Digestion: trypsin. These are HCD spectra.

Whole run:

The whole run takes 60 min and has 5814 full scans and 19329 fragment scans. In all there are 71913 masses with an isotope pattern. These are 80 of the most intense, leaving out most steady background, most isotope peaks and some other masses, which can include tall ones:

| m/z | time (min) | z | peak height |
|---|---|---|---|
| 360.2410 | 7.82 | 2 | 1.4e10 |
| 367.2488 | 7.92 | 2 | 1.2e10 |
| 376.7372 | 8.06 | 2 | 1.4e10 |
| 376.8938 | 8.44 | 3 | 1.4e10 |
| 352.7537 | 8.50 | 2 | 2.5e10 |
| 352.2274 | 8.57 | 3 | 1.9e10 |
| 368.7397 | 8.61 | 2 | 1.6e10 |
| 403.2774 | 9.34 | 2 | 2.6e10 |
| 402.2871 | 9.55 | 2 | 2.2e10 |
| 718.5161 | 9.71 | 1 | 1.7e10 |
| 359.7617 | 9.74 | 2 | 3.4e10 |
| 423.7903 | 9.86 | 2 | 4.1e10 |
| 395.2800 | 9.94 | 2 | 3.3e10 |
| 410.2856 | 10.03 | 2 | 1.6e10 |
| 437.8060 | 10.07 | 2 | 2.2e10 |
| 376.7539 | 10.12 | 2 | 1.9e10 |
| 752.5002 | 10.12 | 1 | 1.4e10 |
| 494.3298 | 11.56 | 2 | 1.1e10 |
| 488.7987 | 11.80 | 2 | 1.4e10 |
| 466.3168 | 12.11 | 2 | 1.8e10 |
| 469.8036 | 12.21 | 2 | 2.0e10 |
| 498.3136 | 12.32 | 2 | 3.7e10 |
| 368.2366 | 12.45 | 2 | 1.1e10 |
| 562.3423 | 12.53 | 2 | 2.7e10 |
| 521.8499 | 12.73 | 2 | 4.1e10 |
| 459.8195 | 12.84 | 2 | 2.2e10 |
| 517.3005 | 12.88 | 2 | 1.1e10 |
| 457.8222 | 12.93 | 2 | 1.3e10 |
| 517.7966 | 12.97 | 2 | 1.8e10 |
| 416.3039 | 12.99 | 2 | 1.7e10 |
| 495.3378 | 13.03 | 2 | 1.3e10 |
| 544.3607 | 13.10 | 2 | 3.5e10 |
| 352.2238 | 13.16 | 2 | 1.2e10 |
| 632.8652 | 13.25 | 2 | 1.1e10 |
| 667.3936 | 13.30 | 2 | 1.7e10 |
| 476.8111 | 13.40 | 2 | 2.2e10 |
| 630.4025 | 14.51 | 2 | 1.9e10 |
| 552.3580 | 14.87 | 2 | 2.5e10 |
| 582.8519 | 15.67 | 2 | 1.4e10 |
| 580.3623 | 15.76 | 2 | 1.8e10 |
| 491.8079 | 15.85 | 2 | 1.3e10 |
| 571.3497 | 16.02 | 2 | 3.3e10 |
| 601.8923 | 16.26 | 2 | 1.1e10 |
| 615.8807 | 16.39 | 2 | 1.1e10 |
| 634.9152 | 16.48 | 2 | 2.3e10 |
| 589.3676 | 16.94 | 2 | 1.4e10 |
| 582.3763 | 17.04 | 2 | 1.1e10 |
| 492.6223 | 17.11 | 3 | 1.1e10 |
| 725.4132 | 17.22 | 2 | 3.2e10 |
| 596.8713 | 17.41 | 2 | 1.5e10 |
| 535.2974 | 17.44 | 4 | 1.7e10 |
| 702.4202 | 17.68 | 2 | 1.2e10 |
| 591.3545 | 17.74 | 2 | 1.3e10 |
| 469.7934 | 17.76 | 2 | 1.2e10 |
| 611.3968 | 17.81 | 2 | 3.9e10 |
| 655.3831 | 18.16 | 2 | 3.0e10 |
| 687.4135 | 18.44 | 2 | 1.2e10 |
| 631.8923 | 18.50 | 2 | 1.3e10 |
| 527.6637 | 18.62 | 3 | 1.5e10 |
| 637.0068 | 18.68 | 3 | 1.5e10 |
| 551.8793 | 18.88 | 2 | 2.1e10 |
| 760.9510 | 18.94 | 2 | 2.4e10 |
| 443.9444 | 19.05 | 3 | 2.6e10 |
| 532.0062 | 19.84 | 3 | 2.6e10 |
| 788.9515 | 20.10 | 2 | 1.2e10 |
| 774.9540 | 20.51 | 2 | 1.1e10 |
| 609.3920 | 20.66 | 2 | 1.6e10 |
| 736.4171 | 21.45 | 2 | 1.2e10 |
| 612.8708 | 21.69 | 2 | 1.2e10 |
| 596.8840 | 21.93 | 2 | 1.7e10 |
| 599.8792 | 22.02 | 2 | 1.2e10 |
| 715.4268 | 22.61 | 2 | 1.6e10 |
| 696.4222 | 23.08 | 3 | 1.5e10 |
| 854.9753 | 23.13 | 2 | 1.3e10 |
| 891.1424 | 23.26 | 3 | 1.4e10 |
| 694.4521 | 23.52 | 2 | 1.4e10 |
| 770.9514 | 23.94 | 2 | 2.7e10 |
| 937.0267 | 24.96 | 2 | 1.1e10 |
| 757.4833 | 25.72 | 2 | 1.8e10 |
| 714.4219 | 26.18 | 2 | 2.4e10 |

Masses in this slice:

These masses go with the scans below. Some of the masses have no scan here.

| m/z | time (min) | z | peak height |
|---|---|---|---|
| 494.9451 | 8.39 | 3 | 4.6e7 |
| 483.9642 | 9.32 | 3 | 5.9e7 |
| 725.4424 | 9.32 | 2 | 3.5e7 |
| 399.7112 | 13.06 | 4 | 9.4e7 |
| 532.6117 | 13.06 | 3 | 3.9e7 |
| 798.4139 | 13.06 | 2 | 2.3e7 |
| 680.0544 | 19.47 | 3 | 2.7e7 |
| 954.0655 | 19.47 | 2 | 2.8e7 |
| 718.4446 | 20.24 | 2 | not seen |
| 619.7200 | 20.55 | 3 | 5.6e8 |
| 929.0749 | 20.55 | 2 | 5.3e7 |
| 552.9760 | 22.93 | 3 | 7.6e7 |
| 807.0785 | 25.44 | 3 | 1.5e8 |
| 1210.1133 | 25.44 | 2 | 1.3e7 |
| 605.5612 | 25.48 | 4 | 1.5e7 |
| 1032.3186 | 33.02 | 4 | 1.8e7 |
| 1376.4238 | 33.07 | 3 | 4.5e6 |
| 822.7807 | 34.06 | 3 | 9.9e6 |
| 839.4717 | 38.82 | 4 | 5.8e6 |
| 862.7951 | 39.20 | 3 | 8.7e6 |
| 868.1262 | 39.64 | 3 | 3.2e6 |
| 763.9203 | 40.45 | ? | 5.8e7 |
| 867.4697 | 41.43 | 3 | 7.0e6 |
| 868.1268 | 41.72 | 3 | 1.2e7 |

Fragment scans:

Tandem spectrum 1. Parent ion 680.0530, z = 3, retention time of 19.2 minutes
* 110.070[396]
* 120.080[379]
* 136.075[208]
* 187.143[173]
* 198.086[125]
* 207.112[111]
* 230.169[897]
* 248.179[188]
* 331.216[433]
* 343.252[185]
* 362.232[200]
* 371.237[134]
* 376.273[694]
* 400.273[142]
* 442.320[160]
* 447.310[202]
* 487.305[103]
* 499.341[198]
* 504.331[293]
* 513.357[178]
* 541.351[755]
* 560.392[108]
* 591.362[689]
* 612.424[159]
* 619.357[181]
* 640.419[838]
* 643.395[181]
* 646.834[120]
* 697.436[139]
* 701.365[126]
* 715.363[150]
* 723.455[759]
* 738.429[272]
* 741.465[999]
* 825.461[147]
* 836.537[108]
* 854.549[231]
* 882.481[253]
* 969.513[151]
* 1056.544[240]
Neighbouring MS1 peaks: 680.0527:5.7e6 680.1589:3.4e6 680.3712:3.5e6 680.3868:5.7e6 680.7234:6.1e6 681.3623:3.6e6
Matched peaks: y1 +K[+229.1629] 376.273; y2 +Q 504.331; y3 +S 591.362; y4 +F 738.429; y5 +S 825.461; y6 +G 882.481; y7 +S 969.513; y8 +S 1056.544; b1 +[+229.1629]-T 331.216; b3 +PL 541.351; b4 +V 640.419; b5 +T 741.465; b6 +I 854.549; y2-17 487.305; b5-18 723.455; b6-18 836.537; a2 400.273; a3 513.357; a4 612.424; imm F 120.080; tag ion 230.169
Peptide matches:
1. [+229.1629]-TPLVTIQSSGSFSQK[+229.1629], probability 99%

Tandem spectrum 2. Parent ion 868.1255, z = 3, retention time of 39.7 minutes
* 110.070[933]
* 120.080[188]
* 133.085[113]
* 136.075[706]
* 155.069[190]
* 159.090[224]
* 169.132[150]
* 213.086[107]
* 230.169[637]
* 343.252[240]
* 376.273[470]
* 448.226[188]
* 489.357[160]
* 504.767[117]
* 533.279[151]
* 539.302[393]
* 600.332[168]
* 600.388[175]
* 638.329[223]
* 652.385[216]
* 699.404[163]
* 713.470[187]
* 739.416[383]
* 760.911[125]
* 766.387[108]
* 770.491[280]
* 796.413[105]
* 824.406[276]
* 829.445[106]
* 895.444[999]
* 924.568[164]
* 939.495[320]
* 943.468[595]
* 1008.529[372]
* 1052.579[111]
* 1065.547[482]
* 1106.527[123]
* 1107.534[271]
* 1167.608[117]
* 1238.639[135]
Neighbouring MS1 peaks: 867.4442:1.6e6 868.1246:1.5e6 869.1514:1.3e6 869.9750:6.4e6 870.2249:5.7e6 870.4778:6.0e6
Matched peaks: y1 +K[+229.1629] 376.273; y2 +M[+31.9898] 539.302; y3 +I 652.385; y4 +S 739.416; y6 +AE 939.495; y7 +L 1052.579; y8 +D 1167.608; y9 +A 1238.639; b4 638.329; b5 +W 824.406; b6 +A 895.444; b7 +I 1008.529; b8 +G 1065.547; a5 796.413; imm Y 136.075; imm W 159.090; tag ion 230.169
Peptide matches:
1. [+229.1629]-GYTSWAIGLSVADLAESIM[+31.9898]K[+229.1629], probability 90%

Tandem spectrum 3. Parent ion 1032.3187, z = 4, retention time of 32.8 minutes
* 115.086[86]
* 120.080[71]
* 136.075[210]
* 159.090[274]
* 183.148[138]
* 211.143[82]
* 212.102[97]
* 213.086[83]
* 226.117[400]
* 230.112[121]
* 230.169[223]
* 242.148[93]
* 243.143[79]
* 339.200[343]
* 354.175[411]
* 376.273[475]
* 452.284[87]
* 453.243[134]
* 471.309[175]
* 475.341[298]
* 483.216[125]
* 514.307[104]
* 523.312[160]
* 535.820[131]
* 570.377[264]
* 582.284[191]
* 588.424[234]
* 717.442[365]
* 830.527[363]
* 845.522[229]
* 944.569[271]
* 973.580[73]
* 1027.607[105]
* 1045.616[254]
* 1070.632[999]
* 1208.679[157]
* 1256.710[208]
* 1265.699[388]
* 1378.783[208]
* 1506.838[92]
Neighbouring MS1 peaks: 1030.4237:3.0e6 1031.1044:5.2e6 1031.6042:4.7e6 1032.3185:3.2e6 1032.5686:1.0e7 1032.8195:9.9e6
Matched peaks: y1 +K[+229.1629] 376.273; y2 +V 475.341; y3 +L 588.424; y5 +QE 845.522; y6 +Q 973.580; y7 +P 1070.632; y7(2+) 535.820; y8 +W 1256.710; b2 +[+229.1629]-LQ 471.309; b3 +V 570.377; b4 +F 717.442; b5 +L 830.527; b6 +N 944.569; b7 +T 1045.616; b8 +Y 1208.679; b9 +G 1265.699; b10 +I 1378.783; b11 +Q 1506.838; b7-18 1027.607; int(PI-28) 183.148; int(PI) 211.143; int(QT-18) 212.102; int(PQ) 226.117; int(QT) 230.112; int(IQ) 242.148; int(PIQ) 339.200; int(PQQ) 354.175; int(PIQI) 452.284; int(PQQV) 453.243; int(PQQE) 483.216; int(PQQVE) 582.284; imm F 120.080; imm Y 136.075; imm W 159.090; tag ion 230.169
Peptide matches:
1. [+229.1629]-LQVFLNTYGIQTQTPQQVEPIQIWPQQELVK[+229.1629] via the M+1 peak, probability 95%

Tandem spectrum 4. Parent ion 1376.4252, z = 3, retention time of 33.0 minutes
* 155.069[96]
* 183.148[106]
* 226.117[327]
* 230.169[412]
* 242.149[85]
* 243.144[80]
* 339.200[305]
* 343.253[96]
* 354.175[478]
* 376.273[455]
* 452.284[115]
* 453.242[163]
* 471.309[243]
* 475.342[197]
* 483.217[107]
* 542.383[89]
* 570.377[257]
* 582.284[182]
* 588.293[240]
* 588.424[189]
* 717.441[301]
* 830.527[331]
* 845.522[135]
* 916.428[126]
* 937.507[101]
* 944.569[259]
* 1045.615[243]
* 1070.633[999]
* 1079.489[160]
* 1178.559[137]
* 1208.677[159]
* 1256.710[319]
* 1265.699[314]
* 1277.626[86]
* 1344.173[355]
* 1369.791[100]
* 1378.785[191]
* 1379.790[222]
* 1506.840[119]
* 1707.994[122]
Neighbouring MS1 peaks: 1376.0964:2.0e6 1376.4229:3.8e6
Matched peaks: y1 +K[+229.1629] 376.273; y2 +V 475.342; y3 +L 588.424; y5 +QE 845.522; y7 +PQ 1070.633; y8 +W 1256.710; y9 +I 1369.791; y12 +PIQ 1707.994; b1 +[+229.1629]-L 343.253; b2 +Q 471.309; b3 +V 570.377; b4 +F 717.441; b5 +L 830.527; b6 +N 944.569; b7 +T 1045.615; b8 +Y 1208.677; b9 +G 1265.699; b10 +I 1378.785; b11 +Q 1506.840; a3 542.383; int(PQ) 226.117; int(IQ) 242.149; int(PIQ) 339.200; int(PQQ) 354.175; int(PIQI) 452.284; int(PQQV) 453.242; int(PQQE) 483.217; int(PQQVE) 582.284; tag ion 230.169; b10 iso1 1379.790
Peptide matches:
1. [+229.1629]-LQVFLNTYGIQTQTPQQVEPIQIWPQQELVK[+229.1629] via the M+2 peak, probability 98%

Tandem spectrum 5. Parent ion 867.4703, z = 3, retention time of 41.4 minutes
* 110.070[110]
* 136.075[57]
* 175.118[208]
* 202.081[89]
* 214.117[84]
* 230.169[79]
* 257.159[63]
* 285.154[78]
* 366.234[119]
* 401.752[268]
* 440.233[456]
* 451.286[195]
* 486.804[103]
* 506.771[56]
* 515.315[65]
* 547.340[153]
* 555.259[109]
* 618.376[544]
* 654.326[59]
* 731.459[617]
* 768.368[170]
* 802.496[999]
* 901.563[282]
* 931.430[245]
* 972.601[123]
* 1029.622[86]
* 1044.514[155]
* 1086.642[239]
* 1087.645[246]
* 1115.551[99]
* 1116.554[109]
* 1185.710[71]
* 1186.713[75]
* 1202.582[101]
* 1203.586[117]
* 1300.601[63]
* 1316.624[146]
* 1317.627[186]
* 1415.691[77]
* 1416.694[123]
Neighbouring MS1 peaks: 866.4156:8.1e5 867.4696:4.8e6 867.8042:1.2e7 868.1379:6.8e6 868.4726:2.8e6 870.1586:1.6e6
Matched peaks: y1 +R 175.118; y4 +AGH 440.233; y5 +D 555.259; y6 +V 654.326; y7 +N 768.368; y8 +Y 931.430; y9 +L 1044.514; y10 +A 1115.551; y11 +S 1202.582; y12 +N 1316.624; y13 +V 1415.691; b3 +[+229.1629]-FGL 547.340; b4 +A 618.376; b5 +L 731.459; b6 +A 802.496; b7 +V 901.563; b8 +A 972.601; b9 +G 1029.622; b10 +G 1086.642; b11 +V 1185.710; int(NS) 202.081; int(VN) 214.117; int(VAGG) 285.154; imm H 110.070; imm Y 136.075; tag ion 230.169; b10 iso1 1087.645; y10 iso1 1116.554; b11 iso1 1186.713; y11 iso1 1203.586; y12 iso1 1317.627; y13 iso1 1416.694
Peptide matches:
1. [+229.1629]-FGLALAVAGGVVNSALYNVDAGHR, probability 99%

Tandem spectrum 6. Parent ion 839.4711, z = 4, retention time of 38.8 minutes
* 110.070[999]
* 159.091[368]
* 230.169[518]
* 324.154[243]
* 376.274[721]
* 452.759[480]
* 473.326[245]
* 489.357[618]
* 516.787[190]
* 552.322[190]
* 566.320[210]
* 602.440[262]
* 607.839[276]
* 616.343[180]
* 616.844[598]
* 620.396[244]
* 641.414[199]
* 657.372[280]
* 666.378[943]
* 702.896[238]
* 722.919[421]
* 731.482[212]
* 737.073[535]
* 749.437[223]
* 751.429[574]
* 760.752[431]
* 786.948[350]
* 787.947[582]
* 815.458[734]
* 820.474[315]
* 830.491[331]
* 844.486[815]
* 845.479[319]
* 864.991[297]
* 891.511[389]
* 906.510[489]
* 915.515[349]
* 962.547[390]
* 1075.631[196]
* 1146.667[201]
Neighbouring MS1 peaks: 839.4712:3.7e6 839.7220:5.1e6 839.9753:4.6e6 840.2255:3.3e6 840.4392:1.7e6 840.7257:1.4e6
Matched peaks: y1 +K[+229.1629] 376.274; y2 +L 489.357; y3 +M 620.396; y4 +E 749.437; y5 +A 820.474; y6 +A 891.511; y7 +A 962.547; y8 +L 1075.631; y9 +A 1146.667; b4(2+) 452.759; b5(2+) +Q 516.787; b6(2+) +V 566.320; b7(2+) +T 616.844; b8(2+) +V 666.378; b9(2+) +I 722.919; b10(2+) +G 751.429; b11(2+) +A 786.948; b12(2+) +G 815.458; b13(2+) +V 864.991; b14(2+) +T 915.515; b17(3+) +LHE 737.073; b18(3+) +A 760.752; b7-18(2+) 607.839; b8-18(2+) 657.372; b14-18(2+) 906.510; imm H 110.070; tag ion 230.169
Peptide matches:
1. [+229.1629]-SK[+229.1629]DDQVTVIGAGVTLHEALAAAEMLK[+229.1629], probability 99%

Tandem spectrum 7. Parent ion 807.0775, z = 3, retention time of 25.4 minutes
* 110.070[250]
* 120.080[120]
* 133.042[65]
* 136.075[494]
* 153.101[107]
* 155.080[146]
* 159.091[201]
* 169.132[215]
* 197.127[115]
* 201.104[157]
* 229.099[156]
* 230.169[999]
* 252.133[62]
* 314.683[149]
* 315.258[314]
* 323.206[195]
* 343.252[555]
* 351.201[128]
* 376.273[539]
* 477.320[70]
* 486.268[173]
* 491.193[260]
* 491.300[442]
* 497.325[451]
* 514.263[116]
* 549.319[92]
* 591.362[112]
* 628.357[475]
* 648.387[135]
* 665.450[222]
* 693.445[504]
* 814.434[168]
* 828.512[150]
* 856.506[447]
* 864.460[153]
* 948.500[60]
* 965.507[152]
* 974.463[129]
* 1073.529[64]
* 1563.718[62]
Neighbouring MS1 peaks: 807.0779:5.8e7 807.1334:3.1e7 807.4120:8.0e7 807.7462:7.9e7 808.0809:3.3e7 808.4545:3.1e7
Matched peaks: y1 +K[+229.1629] 376.273; y2 +D 491.300; y3 +H 628.357; y3(2+) 314.683; y4 +W 814.434; y5 +C[+57.0215] 974.463; y6 +V 1073.529; y10 1563.718; b1 +[+229.1629]-L 343.252; b3 +PG 497.325; b5 +PV 693.445; b6 +Y 856.506; a1 315.258; a5 665.450; a6 828.512; int(PG) 155.080; int(PV-28) 169.132; int(PV) 197.127; int(PM-28) 201.104; int(PM) 229.099; int(PGP) 252.133; int(PGPV) 351.201; int(PMFD) 491.193; int(PGPVY) 514.263; imm H 110.070; imm F 120.080; imm C(cam) 133.042; imm Y 136.075; imm W 159.091; tag ion 230.169
Peptide matches:
1. [+229.1629]-LPGPVYPMFDVC[+57.0215]WHDK[+229.1629], probability 99%

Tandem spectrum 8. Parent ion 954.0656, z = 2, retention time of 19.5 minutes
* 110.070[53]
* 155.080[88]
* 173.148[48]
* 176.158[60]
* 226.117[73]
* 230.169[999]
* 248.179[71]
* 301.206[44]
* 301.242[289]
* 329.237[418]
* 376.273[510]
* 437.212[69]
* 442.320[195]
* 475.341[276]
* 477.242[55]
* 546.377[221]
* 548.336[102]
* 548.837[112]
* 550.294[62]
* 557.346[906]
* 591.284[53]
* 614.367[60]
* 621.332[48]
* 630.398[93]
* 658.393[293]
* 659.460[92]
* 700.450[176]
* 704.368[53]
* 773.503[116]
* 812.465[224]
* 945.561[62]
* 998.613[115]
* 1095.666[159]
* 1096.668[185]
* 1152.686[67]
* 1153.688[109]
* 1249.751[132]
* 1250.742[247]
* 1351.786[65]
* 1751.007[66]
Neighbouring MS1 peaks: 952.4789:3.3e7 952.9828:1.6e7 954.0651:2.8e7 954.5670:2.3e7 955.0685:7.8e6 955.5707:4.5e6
Matched peaks: y1 +K[+229.1629] 376.273; y2 +V 475.341; y3 +A 546.377; y4 +L 659.460; y5 +N 773.503; y7 +PQ 998.613; y8 +P 1095.666; y8(2+) 548.336; y9 +G 1152.686; b1 +[+229.1629]-V 329.237; b2 +L 442.320; b3 +D 557.346; b4 +T 658.393; b6 +PG 812.465; a1 301.242; a4 630.398; int(PG) 155.080; int(PQ) 226.117; int(PPQN) 437.212; int(PGPPQ) 477.242; int(PPQNL) 550.294; int(PGPPQN) 591.284; int(PPQNLA) 621.332; tag ion 230.169; y8(2+) iso1 548.837; y8 iso1 1096.668
Peptide matches:
1. [+229.1629]-VLDTPGPPQNLAVK[+229.1629], probability 99%

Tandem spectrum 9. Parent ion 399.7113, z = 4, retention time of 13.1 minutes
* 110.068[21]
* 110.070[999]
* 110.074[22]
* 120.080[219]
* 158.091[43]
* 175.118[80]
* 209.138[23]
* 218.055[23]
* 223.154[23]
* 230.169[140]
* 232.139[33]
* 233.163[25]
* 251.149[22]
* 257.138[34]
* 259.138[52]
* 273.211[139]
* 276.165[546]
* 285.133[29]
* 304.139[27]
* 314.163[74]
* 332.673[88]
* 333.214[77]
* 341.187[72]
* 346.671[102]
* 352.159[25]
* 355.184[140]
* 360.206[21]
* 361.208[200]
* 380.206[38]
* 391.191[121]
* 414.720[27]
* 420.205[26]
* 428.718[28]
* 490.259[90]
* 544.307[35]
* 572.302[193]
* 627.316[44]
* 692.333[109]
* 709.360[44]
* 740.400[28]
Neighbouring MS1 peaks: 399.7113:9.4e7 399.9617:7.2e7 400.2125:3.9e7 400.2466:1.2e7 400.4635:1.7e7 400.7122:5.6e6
Matched peaks: y1 +R 175.118; y2 +T 276.165; y3 +D 391.191; y4 +V 490.259; y5 +H 627.316; y5(2+) 314.163; y6 +L 740.400; b1 +[+229.1629]-M 361.208; b3 +PN 572.302; b4 +H 709.360; b4(2+) 355.184; b5(2+) +F 428.718; y1-17 158.091; y2-17 259.138; b4-17 692.333; b4-17(2+) 346.671; b5-17(2+) 420.205; a1 333.214; a3 544.307; int(LH-28) 223.154; int(LH) 251.149; int(HF-28) 257.138; int(HF) 285.133; int(HVD) 352.159; imm H 110.070; imm F 120.080; tag ion 230.169
Peptide matches:
1. [+229.1629]-MPNHFLHVDTR, probability 99%

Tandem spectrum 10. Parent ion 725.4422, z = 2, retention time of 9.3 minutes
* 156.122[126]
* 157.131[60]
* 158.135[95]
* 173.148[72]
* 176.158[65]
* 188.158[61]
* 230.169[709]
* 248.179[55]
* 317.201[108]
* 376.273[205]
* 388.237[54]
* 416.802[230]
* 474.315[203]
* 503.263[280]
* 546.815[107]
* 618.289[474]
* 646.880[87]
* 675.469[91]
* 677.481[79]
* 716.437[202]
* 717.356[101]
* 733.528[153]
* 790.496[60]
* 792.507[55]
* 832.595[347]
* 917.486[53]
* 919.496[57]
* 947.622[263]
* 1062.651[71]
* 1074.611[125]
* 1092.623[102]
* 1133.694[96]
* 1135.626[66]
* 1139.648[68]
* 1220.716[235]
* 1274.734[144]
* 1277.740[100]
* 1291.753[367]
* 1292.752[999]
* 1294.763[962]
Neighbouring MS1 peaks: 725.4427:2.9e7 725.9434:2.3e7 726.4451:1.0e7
Matched peaks: y1 +K[+229.1629] 376.273; y2 +K[+229.1629] 733.528; y3 +V 832.595; y4 +D 947.622; y4(2+) 474.315; y5 +D 1062.651; y6 +A 1133.694; b1 +[+229.1629]-S 317.201; b2 +A 388.237; b3 +D 503.263; b4 +D 618.289; b5 +V 717.356; b6 +K[+229.1629] 1074.611; precursor-18(2+) 716.437; tag ion 230.169
Peptide matches:
1. [+229.1629]-SADDVK[+229.1629]K[+229.1629], probability 99%

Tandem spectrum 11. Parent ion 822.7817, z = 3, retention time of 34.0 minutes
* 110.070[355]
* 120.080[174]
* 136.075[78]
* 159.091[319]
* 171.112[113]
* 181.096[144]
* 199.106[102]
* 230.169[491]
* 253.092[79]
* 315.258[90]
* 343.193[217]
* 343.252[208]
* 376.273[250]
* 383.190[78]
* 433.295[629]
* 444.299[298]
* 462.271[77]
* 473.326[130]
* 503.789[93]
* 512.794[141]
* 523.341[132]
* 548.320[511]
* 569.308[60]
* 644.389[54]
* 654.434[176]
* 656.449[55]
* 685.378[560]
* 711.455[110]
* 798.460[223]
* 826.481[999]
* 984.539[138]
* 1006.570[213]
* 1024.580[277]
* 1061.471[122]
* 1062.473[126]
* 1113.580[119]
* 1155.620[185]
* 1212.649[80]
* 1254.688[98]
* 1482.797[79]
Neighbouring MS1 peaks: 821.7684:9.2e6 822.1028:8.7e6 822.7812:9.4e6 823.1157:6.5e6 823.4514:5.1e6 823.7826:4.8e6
Matched peaks: y1 +K[+229.1629] 376.273; y2 +G 433.295; y3 +D 548.320; y4 +H 685.378; y4(2+) 343.193; y5 +L 798.460; y6 +W 984.539; y7 +E 1113.580; y8 +V 1212.649; b1 +[+229.1629]-L 343.252; b2 +T 444.299; b4 +PI 654.434; b5 +G 711.455; b6 +D 826.481; b8 +PT 1024.580; b9 +M 1155.620; b10 +V 1254.688; b12 +VE 1482.797; b3-18 523.341; b8-18 1006.570; a1 315.258; int(IG) 171.112; int(TP-18) 181.096; int(TP) 199.106; int(HD) 253.092; int(PIGD) 383.190; imm H 110.070; imm W 159.091; tag ion 230.169
Peptide matches:
1. [+229.1629]-LTPIGDPTMVVEWLHDGK[+229.1629], probability 99%

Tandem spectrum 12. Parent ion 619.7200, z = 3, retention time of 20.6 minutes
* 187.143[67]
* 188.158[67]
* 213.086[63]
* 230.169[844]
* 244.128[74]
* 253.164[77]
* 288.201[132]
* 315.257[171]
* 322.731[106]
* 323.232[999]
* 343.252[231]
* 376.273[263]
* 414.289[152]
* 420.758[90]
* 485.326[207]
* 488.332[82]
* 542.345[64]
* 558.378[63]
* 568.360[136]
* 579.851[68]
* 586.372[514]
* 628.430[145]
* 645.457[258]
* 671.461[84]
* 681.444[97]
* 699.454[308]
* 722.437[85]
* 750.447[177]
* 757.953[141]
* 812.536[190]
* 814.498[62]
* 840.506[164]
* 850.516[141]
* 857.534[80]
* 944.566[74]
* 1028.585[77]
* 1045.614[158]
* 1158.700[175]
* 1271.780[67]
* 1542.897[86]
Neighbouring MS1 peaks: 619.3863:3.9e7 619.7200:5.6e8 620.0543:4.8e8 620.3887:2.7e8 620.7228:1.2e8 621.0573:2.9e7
Matched peaks: y1 +K[+229.1629] 376.273; y3 +LR 645.457; y3(2+) 323.232; y5 +PD 857.534; y6 +S 944.566; y7 +T 1045.614; y8 +L 1158.700; y8(2+) 579.851; y9 +I 1271.780; y11(2+) +AT 722.437; y12(2+) +A 757.953; b1 +[+229.1629]-I 343.252; b2 +A 414.289; b3 +A 485.326; b4 +T 586.372; b5 +I 699.454; b6 +L 812.536; y3-17 628.430; y5-17 840.506; y5-17(2+) 420.758; y7-17 1028.585; b4-18 568.360; b5-18 681.444; a1 315.257; a4 558.378; a5 671.461; int(PD) 213.086; int(AAT) 244.128; tag ion 230.169
Peptide matches:
1. [+229.1629]-IAATILTSPDLRK[+229.1629], probability 99%

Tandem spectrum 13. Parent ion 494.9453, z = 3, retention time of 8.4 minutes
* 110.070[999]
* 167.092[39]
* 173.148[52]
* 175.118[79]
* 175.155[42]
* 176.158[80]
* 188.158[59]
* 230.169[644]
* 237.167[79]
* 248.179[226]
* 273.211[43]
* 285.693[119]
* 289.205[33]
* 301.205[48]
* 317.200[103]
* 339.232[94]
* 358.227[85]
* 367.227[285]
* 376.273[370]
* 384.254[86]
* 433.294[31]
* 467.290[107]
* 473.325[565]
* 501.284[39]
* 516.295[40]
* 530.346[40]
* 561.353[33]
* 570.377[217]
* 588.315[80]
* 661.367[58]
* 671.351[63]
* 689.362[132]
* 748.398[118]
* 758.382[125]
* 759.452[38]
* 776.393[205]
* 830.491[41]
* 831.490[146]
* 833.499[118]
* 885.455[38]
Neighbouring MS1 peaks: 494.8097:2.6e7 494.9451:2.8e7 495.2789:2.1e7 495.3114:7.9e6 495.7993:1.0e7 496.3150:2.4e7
Matched peaks: y1 +K[+229.1629] 376.273; y2 +P 473.325; y2(2+) 237.167; y3 +P 570.377; y3(2+) 285.693; b1 +[+229.1629]-S 317.200; b3 +PS 501.284; b4 +S 588.315; b5 +T 689.362; b6 +S 776.393; b5-18 671.351; b6-18 758.382; a1 289.205; a5 661.367; a6 748.398; imm H 110.070; tag ion 230.169
Peptide matches:
1. [+229.1629]-SPSSTSHPPK[+229.1629], probability 99%

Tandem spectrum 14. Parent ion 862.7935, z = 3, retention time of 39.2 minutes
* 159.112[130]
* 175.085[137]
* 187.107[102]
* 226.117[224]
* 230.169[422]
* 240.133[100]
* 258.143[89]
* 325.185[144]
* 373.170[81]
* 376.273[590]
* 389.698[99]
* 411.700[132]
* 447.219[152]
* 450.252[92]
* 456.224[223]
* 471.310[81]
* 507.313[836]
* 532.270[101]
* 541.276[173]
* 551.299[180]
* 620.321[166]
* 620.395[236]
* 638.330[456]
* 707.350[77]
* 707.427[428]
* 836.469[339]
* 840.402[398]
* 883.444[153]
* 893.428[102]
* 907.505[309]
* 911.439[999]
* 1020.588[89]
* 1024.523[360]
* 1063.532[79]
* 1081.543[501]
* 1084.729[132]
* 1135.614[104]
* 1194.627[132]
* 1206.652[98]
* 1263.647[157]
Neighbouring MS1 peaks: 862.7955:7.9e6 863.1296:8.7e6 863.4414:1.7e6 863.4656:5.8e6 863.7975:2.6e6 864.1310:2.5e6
Matched peaks: y1 +K[+229.1629] 376.273; y2 +M 507.313; y3 +I 620.395; y4 +S 707.427; y5 +E 836.469; y6 +A 907.505; y7 +L 1020.588; y8 +D 1135.614; y9 +A 1206.652; b2 +[+229.1629]-GY 450.252; b3 +T 551.299; b4 +S 638.330; b5 +W[+15.9949] 840.402; b6 +A 911.439; b7 +I 1024.523; b8 +G 1081.543; b9 +L 1194.627; b4-18 620.321; b6-18 893.428; b8-18 1063.532; b10-18 1263.647; a6 883.444; int(SV-28) 159.112; int(SV) 187.107; int(GLS-18) 240.133; int(GLS) 258.143; int(SVAD) 373.170; tag ion 230.169
Peptide matches:
1. [+229.1629]-GYTSW[+15.9949]AIGLSVADLAESIMK[+229.1629], probability 90%

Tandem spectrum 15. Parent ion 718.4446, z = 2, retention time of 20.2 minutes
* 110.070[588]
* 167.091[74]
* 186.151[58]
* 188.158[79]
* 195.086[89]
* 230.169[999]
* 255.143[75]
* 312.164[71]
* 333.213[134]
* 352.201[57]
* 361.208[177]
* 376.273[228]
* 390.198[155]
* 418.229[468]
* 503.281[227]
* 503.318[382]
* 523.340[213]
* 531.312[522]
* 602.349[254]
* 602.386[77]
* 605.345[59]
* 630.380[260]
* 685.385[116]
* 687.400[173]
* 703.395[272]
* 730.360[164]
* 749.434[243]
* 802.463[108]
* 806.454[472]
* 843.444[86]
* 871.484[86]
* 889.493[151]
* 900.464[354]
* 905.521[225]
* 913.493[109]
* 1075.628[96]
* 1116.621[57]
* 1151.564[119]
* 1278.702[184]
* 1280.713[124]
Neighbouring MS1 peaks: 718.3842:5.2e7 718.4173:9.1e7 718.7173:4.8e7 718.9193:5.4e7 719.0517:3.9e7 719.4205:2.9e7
Matched peaks: none
Peptide matches: none found

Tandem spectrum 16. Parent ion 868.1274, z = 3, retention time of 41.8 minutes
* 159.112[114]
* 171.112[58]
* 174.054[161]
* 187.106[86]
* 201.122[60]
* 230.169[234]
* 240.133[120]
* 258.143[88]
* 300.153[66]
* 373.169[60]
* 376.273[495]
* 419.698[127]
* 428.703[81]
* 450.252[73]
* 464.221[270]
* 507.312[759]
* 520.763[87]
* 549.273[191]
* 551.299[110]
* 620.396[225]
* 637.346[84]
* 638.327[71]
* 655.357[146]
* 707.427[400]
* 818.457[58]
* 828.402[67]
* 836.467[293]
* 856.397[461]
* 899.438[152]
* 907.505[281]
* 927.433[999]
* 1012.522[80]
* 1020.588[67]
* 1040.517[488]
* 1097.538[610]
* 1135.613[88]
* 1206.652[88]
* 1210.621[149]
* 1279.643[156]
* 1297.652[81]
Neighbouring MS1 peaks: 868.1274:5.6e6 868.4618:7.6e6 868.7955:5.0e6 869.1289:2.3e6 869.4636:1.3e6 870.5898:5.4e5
Compared with scan 14, the neutral mass is about 16.00 Da heavier. Recurring here: scan 14's y2, y3, y4, y5, y6, y7, y8 and y9. Moved by the same mass: that scan's b5 to 856.397, b6 to 927.433, b7 to 1040.517, b8 to 1097.538, b9 to 1210.621.
Matched peaks: y1 +K[+229.1629] 376.273; y2 +M 507.312; y3 +I 620.396; y4 +S 707.427; y5 +E 836.467; y6 +A 907.505; y7 +L 1020.588; y8 +D 1135.613; y9 +A 1206.652; b2 +[+229.1629]-GY 450.252; b3 +T 551.299; b4 +S 638.327; b5 +W[+31.9898] 856.397; b6 +A 927.433; b7 +I 1040.517; b8 +G 1097.538; b9 +L 1210.621; b10 +S 1297.652; y5-18 818.457; b10-18 1279.643; a5 828.402; a6 899.438; a7 1012.522; int(SV-28) 159.112; int(IG) 171.112; int(SV) 187.106; int(LS) 201.122; int(GLS-18) 240.133; int(GLS) 258.143; int(ADL) 300.153; int(SVAD) 373.169; tag ion 230.169
Peptide matches:
1. [+229.1629]-GYTSW[+31.9898]AIGLSVADLAESIMK[+229.1629], probability 90%

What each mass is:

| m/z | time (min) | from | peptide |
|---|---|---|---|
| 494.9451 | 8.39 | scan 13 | [+229.1629]-SPSSTSHPPK[+229.1629] |
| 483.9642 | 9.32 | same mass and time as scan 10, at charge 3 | [+229.1629]-SADDVK[+229.1629]K[+229.1629] |
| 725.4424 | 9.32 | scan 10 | [+229.1629]-SADDVK[+229.1629]K[+229.1629] |
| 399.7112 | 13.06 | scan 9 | [+229.1629]-MPNHFLHVDTR |
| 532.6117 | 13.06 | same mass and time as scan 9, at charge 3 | [+229.1629]-MPNHFLHVDTR |
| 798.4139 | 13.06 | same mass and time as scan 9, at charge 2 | [+229.1629]-MPNHFLHVDTR |
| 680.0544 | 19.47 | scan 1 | [+229.1629]-TPLVTIQSSGSFSQK[+229.1629] |
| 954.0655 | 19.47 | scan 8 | [+229.1629]-VLDTPGPPQNLAVK[+229.1629] |
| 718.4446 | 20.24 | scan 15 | not assigned |
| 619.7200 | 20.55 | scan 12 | [+229.1629]-IAATILTSPDLRK[+229.1629] |
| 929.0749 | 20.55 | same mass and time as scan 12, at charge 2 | [+229.1629]-IAATILTSPDLRK[+229.1629] |
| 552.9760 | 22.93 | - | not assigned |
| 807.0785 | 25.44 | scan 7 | [+229.1629]-LPGPVYPMFDVC[+57.0215]WHDK[+229.1629] |
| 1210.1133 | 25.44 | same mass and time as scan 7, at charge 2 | [+229.1629]-LPGPVYPMFDVC[+57.0215]WHDK[+229.1629] |
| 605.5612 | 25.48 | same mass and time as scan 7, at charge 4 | [+229.1629]-LPGPVYPMFDVC[+57.0215]WHDK[+229.1629] |
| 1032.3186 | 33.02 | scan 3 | [+229.1629]-LQVFLNTYGIQTQTPQQVEPIQIWPQQELVK[+229.1629] via the M+1 peak |
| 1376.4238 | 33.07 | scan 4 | [+229.1629]-LQVFLNTYGIQTQTPQQVEPIQIWPQQELVK[+229.1629] via the M+2 peak |
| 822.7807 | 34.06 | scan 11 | [+229.1629]-LTPIGDPTMVVEWLHDGK[+229.1629] |
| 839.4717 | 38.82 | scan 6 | [+229.1629]-SK[+229.1629]DDQVTVIGAGVTLHEALAAAEMLK[+229.1629] |
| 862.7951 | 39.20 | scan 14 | [+229.1629]-GYTSW[+15.9949]AIGLSVADLAESIMK[+229.1629] |
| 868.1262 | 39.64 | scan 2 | [+229.1629]-GYTSWAIGLSVADLAESIM[+31.9898]K[+229.1629] |
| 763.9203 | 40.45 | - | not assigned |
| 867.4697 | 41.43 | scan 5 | [+229.1629]-FGLALAVAGGVVNSALYNVDAGHR |
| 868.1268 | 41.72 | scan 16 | [+229.1629]-GYTSW[+31.9898]AIGLSVADLAESIMK[+229.1629] |